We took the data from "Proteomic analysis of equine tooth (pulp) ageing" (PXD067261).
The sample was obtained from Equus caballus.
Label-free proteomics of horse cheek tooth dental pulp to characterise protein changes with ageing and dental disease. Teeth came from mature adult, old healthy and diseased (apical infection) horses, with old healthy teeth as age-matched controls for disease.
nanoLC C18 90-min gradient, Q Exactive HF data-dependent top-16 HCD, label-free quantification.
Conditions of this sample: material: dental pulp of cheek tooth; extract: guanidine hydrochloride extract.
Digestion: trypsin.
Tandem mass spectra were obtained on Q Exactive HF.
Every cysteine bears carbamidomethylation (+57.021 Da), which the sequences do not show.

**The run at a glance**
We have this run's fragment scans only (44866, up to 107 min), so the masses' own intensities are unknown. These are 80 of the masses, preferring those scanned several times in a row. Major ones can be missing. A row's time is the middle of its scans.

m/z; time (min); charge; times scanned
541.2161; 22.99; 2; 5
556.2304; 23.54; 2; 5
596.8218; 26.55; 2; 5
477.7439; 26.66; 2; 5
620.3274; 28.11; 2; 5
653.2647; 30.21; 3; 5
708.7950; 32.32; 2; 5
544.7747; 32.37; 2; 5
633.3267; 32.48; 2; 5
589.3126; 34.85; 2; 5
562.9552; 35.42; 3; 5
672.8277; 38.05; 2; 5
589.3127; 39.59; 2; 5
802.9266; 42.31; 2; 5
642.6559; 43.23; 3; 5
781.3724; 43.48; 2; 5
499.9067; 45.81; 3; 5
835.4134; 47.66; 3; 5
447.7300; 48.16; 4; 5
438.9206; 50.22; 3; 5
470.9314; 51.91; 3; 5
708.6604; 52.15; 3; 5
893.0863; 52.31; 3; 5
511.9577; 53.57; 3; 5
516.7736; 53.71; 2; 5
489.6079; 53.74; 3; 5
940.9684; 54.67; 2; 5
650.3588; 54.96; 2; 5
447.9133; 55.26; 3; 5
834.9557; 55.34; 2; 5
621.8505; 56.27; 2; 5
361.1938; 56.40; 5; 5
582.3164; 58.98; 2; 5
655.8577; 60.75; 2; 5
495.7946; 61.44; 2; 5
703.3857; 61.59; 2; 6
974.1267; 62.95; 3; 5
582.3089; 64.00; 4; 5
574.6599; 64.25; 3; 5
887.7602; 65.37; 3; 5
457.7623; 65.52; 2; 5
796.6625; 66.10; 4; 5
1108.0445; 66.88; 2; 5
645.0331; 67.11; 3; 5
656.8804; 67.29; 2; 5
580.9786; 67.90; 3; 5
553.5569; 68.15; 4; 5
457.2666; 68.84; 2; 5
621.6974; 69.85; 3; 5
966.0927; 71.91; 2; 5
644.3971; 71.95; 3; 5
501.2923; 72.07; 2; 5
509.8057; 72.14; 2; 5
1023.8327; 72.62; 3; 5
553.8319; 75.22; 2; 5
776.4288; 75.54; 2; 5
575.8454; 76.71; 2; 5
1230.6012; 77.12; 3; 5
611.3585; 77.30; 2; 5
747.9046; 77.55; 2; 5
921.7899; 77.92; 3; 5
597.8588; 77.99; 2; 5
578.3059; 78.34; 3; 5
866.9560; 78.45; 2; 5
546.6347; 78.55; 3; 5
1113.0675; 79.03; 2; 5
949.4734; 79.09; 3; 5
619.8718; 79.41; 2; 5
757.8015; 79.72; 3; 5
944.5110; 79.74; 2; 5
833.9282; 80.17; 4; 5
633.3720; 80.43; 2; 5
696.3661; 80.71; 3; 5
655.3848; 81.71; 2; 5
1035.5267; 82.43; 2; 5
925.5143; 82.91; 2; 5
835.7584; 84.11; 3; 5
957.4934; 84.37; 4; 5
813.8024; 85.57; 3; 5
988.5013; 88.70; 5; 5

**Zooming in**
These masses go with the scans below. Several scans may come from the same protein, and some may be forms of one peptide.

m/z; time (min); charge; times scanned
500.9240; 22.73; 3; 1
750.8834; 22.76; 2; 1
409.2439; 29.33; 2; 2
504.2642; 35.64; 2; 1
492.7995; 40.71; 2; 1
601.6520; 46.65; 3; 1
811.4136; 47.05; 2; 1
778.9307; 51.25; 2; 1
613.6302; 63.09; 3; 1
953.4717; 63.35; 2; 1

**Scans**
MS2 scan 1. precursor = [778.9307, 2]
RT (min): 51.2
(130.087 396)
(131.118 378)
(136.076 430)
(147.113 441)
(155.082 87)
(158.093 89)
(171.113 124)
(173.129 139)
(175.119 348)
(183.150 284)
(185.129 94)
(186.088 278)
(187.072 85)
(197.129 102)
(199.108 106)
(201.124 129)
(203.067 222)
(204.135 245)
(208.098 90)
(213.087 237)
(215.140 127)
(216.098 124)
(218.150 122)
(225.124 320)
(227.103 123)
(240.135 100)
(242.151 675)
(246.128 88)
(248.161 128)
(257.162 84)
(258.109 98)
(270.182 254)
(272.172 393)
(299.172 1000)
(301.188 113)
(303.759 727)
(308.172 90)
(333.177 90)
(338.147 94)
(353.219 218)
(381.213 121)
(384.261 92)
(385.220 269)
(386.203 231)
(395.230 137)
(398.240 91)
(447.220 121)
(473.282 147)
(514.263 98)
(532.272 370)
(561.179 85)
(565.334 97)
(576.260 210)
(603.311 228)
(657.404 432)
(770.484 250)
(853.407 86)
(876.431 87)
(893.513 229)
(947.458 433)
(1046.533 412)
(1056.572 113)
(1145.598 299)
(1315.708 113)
Top hit: LQGLVVACLAEQQK
Assignment confidence: 99%
Other possibilities: none found
Source protein: Serine/threonine-protein kinase Nek9 (NEK9, F7AVH3)
Annotation: y(1) 147.113; y(4) 532.272; y(5) 603.311; y(7) 876.431; y(8) 947.458; y(9) 1046.533; y(10) 1145.598; y(12) 1315.708; b(2) 242.151; b(3) 299.172; y(1)-NH3 130.087; y(2)-H2O 257.162; y(3)-H2O 385.220; y(3)-NH3 386.203; y(4)-H2O 514.263; b(2)-NH3 225.124; b(4)-NH3 395.230; internal GLV 270.182; internal QGLV 398.240

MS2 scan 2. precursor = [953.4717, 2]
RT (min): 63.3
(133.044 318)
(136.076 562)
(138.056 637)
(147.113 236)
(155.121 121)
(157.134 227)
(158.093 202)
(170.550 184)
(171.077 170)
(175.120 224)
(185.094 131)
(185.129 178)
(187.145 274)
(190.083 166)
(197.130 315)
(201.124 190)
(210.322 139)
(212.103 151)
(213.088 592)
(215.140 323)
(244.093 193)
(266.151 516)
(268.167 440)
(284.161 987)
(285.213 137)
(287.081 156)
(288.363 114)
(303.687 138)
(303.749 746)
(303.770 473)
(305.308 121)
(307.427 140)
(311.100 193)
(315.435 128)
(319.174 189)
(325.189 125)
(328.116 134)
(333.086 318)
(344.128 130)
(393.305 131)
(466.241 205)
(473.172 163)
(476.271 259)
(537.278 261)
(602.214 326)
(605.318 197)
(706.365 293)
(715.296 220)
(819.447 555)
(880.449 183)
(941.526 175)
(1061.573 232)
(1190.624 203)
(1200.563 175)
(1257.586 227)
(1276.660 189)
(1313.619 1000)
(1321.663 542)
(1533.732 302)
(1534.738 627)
Top hit: ITSAPDMEEILTESEIK
Assignment confidence: 99%
Other possibilities: none found
Source protein: Translin associated factor X (TSNAX, A0A9L0SKR5)
Annotation: y(1) 147.113; y(4) 476.271; y(5) 605.318; y(6) 706.365; y(7) 819.447; y(9) 1061.573; y(10) 1190.624; y(11) 1321.663; y(13) 1533.732; b(2) 215.140; b(11) 1200.563; b(2)-H2O 197.130; b(3)-H2O 284.161; a(2) 187.145; internal PDM 344.128; internal PDME 473.172; internal PDMEE 602.214; internal PDMEEI 715.296

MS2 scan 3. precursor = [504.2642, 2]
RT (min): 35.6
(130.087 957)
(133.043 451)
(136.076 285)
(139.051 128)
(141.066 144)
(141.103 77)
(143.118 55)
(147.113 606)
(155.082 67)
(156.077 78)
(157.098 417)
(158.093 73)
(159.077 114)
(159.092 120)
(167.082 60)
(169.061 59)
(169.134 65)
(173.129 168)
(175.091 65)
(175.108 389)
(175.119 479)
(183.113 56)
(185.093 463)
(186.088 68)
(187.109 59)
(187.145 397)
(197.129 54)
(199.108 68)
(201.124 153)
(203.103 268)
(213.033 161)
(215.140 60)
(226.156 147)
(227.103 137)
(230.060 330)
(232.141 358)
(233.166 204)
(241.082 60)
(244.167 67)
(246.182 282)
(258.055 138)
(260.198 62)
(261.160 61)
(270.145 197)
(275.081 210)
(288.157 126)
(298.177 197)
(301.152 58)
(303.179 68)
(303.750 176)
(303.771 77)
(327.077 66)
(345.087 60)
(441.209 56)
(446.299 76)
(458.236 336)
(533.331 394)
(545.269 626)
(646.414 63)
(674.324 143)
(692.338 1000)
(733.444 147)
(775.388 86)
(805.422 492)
Top hit: CNSLSSLVK
Assignment confidence: 95%
Other possibilities: none found
Source protein: Lysosome-associated membrane glycoprotein 2 (LAMP2, A0A3Q2GWY0)
Annotation: y(1) 147.113; y(2) 246.182; y(4) 446.299; y(5) 533.331; y(6) 646.414; y(7) 733.444; b(2) 275.081; y(1)-NH3 130.087; y(4)-NH3^2 215.140; b(2)-NH3 258.055; b(3)-NH3 345.087; a(1) 133.043; internal SLS-H2O 270.145; internal SLS 288.157
Apparently also in the isolation window: TTIFSPEGR (2+), giving y(1) 175.119; b(2) 203.103; y(2) 232.141; y(4) 458.236; y(5) 545.269; y(6) 692.338; y(7) 805.422

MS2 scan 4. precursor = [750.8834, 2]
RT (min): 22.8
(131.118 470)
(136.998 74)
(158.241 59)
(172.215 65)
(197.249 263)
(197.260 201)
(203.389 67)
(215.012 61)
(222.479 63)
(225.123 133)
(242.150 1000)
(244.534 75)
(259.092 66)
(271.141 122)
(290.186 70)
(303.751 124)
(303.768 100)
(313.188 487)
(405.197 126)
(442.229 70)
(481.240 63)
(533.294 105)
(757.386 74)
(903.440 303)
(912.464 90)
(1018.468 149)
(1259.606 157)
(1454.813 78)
Top hit: LQAAVDGPTDKKEE
Assignment confidence: 90%
Other possibilities: none found
Source protein: B-cell receptor-associated protein (BCAP31, A0A3Q2HD05)
Annotation: y(3) 405.197; y(4) 533.294; y(8) 903.440; y(9) 1018.468; y(12) 1259.606; b(2) 242.150; b(3) 313.188; y(2)-H2O 259.092; b(2)-NH3 225.123; internal QAA 271.141; internal PTDK 442.229

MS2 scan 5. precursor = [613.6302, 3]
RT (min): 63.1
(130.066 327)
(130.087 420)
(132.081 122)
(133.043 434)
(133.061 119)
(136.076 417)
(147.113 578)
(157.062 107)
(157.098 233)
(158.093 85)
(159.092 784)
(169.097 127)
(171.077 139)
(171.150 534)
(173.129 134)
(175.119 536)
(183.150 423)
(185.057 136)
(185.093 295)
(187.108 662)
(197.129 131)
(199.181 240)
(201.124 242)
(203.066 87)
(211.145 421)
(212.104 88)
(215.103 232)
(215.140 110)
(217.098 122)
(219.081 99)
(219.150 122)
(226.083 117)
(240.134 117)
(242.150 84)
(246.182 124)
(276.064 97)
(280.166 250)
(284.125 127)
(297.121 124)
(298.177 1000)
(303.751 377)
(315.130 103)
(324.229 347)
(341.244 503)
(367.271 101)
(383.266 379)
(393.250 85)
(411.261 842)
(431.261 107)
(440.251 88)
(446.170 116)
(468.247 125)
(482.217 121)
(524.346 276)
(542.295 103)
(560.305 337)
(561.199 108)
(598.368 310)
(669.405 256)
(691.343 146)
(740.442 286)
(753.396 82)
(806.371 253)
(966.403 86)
Top hit: SPLIIFSDCDMENAVK
Assignment confidence: 99%
Other possibilities: none found
Source protein: 4-trimethylaminobutyraldehyde dehydrogenase (A0A9L0S1T3)
Annotation: y(1) 147.113; y(2) 246.182; y(4) 431.261; y(5) 560.305; y(6) 691.343; y(7) 806.371; y(8) 966.403; b(2) 185.093; b(3) 298.177; b(4) 411.261; b(5) 524.346; y(1)-NH3 130.087; y(5)-H2O 542.295; b(3)-H2O 280.166; b(4)-H2O 393.250; b(7)-H2O 740.442; a(2) 157.098; a(4) 383.266; internal ENA-H2O 297.121; internal ENA 315.130; internal PLI 324.229; internal MENA 446.170; C(cam) immonium 133.043

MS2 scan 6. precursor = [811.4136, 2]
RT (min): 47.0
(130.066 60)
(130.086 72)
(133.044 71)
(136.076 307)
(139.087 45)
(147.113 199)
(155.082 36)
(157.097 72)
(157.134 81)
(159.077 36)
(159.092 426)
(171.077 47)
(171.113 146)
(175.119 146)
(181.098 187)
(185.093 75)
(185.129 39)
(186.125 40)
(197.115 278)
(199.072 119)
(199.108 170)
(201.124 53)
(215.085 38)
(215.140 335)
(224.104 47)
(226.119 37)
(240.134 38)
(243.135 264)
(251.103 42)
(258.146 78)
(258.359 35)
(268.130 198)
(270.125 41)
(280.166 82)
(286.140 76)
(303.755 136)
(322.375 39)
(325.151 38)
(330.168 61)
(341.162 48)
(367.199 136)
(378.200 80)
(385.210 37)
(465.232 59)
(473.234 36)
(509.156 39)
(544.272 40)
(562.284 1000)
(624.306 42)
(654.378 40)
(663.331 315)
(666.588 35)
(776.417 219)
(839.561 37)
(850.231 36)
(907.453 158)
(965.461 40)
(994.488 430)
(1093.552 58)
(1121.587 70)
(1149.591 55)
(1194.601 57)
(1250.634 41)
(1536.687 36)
Top hit: LESPTVSMLTPSSSGK with an M+1 precursor
Assignment confidence: 99%
Other possibilities: none found
Source protein: Pyrroline-5-carboxylate reductase (PYCR2, F7C780)
Annotation: y(1) 147.113; y(4) 378.200; y(5) 465.232; y(6) 562.284; y(7) 663.331; y(8) 776.417; y(9) 907.453; y(10) 994.488; y(11) 1093.552; y(12) 1194.601; b(2) 243.135; b(3) 330.168; y(1)-NH3 130.086; y(2)-H2O 186.125; y(6)-H2O 544.272; a(2) 215.140; internal SP-CO 157.097; internal PT-CO 171.113; internal PT-H2O 181.098; internal SP 185.093; internal PT 199.108; internal TV 201.124; internal SPT-H2O 268.130; internal SPT 286.140; internal SPTV 385.210

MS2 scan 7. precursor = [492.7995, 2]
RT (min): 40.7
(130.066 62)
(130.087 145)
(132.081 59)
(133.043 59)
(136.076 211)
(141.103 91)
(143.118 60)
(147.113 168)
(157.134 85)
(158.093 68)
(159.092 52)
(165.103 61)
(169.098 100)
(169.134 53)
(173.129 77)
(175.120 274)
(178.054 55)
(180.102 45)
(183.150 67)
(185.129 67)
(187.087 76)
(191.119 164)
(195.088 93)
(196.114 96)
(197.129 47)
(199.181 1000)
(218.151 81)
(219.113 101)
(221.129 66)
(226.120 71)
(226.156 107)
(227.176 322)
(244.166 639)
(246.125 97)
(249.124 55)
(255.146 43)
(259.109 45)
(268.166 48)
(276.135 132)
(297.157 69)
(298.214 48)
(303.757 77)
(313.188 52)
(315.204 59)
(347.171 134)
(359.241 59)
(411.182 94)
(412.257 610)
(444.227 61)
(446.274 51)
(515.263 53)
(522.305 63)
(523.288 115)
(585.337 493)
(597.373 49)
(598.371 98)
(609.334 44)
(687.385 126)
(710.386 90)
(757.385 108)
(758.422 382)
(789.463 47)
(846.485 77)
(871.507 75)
Top hit: LLAFQPAPK
Assignment confidence: 99%
Other possibilities: none found
Source protein: Pyrroline-5-carboxylate reductase (PYCR2, F7C780)
Annotation: y(1) 147.113; y(2) 244.166; y(3) 315.204; y(4) 412.257; y(6) 687.385; y(7) 758.422; y(8) 871.507; b(2) 227.176; b(3) 298.214; y(1)-NH3 130.087; y(2)-H2O 226.156; y(5)-NH3 523.288; a(2) 199.181; internal PA-CO 141.103; internal LA-CO 157.134; internal PA 169.098; internal LA 185.129; internal AF-CO 191.119; internal AF 219.113; internal QP 226.120; internal FQ 276.135; internal QPA 297.157; internal AFQ 347.171; internal AFQP 444.227

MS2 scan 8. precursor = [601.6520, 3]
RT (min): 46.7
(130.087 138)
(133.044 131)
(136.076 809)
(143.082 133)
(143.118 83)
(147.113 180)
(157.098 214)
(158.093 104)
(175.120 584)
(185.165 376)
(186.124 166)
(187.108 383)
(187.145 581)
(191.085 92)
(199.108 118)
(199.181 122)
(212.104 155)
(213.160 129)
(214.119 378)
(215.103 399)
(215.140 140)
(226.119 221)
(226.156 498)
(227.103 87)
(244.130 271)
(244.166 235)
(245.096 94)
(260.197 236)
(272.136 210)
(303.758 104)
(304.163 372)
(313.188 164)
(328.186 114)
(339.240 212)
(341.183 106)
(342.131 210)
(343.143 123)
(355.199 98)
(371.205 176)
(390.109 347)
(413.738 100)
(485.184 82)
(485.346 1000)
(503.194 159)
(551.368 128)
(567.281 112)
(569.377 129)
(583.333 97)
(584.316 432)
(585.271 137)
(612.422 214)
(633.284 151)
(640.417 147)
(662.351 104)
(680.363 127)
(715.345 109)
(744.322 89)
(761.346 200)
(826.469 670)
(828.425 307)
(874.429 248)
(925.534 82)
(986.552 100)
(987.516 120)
Top hit: VLCGGDLYVPEDPKLK
Assignment confidence: 90%
Other possibilities: none found
Source protein: 4-trimethylaminobutyraldehyde dehydrogenase (A0A9L0S1T3)
Annotation: y(1) 147.113; y(2) 260.197; y(4) 485.346; y(7) 826.469; y(7)^2 413.738; y(8) 925.534; b(2) 213.160; b(7) 715.345; y(1)-NH3 130.087; a(2) 185.165; internal PKL 339.240; internal DPK 341.183; internal PED 342.131; internal CGGD 390.109; internal PEDPK 567.281; internal PEDPKL 680.363; C(cam) immonium 133.044; Y immonium 136.076

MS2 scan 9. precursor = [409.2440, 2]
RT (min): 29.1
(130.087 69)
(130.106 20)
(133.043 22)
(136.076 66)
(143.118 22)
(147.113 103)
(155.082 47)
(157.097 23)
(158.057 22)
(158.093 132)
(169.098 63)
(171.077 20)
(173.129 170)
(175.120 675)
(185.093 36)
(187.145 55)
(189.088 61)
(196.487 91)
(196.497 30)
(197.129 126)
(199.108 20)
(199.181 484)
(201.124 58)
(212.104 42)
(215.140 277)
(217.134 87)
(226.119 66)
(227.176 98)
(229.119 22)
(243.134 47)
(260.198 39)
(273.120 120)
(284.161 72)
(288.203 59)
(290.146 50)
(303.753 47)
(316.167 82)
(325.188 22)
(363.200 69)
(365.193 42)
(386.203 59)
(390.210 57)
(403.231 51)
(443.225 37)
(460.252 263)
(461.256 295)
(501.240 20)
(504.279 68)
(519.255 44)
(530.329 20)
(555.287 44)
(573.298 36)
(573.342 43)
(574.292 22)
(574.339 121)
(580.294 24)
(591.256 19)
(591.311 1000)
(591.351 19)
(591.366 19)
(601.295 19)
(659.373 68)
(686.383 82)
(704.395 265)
Top hit: ILSTIDR
Assignment confidence: 99%
Other possibilities: none found
Source protein: Proteasome 26S subunit, ATPase 4 (PSMC4, A0A3Q2HMJ0)
Annotation: y(1) 175.120; y(2) 290.146; y(3) 403.231; y(4) 504.279; y(5) 591.311; y(6) 704.395; b(2) 227.176; y(1)-NH3 158.093; y(2)-NH3 273.120; y(3)-NH3 386.203; y(5)-H2O 573.298; y(6)-H2O 686.383; a(2) 199.181; internal ST-H2O 171.077; internal LS-CO 173.129; internal TI-CO 187.145; internal ST 189.088; internal TI-H2O 197.129; internal LS 201.124; internal TI 215.140; internal ID 229.119

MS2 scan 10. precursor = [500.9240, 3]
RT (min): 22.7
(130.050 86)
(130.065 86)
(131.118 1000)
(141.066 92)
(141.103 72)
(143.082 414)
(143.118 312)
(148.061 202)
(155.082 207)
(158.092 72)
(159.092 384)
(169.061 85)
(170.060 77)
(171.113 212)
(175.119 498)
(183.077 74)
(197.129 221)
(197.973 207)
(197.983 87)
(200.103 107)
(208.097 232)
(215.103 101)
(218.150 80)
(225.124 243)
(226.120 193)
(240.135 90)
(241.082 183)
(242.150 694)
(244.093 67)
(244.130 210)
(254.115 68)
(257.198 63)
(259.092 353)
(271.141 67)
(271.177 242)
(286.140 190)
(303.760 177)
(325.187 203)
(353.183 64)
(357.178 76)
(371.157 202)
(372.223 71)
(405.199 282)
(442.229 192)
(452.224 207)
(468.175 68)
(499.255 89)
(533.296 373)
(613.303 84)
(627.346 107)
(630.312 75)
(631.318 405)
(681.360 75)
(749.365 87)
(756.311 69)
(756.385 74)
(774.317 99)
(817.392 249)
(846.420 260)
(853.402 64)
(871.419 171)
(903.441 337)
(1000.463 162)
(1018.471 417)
The same neutral mass as scan 4, at another charge and at about the same time. Shared peaks include scan 4's b(2), y(3), y(4), y(8) and y(9).
Top hit: LQAAVDGPTDKKEE
Assignment confidence: 99%
Other possibilities: none found
Source protein: B-cell receptor-associated protein (BCAP31, A0A3Q2HD05)
Annotation: y(1) 148.061; y(3) 405.199; y(4) 533.296; y(6) 749.365; y(7) 846.420; y(8) 903.441; y(8)^2 452.224; y(9) 1018.471; y(12)^2 630.312; b(2) 242.150; y(1)-H2O 130.050; y(2)-H2O 259.092; y(9)-H2O 1000.463; b(2)-NH3 225.124; internal QAA 271.141; internal AVD 286.140; internal AAVD 357.178; internal DGPT 371.157; internal DKK 372.223; internal PTDK 442.229

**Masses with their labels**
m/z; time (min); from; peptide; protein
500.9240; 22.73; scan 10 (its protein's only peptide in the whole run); LQAAVDGPTDKKEE; BCAP31 (rests on one peptide)
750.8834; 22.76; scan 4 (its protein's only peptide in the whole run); LQAAVDGPTDKKEE; BCAP31 (rests on one peptide)
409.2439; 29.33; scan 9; ILSTIDR; PSMC4
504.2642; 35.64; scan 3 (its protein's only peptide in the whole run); CNSLSSLVK; LAMP2 (rests on one peptide)
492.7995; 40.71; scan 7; LLAFQPAPK; PYCR2
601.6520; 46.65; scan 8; VLCGGDLYVPEDPKLK; 4-trimethylaminobutyraldehyde dehydrogenase (A0A9L0S1T3)
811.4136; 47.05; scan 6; LESPTVSMLTPSSSGK with an M+1 precursor; PYCR2
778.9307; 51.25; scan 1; LQGLVVACLAEQQK; NEK9
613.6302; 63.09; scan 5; SPLIIFSDCDMENAVK; 4-trimethylaminobutyraldehyde dehydrogenase (A0A9L0S1T3)
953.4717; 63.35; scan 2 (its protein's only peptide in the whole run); ITSAPDMEEILTESEIK; TSNAX (rests on one peptide)

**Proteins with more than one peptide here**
- Scans 5 and 8: 2 peptides of 4-trimethylaminobutyraldehyde dehydrogenase (A0A9L0S1T3). These scans cover residues 283-298 and 377-392 of its 524 residues.
- Scans 6 and 7: 2 peptides of Pyrroline-5-carboxylate reductase (PYCR2, F7C780). These scans cover residues 131-139 and 315-330 of its 343 residues.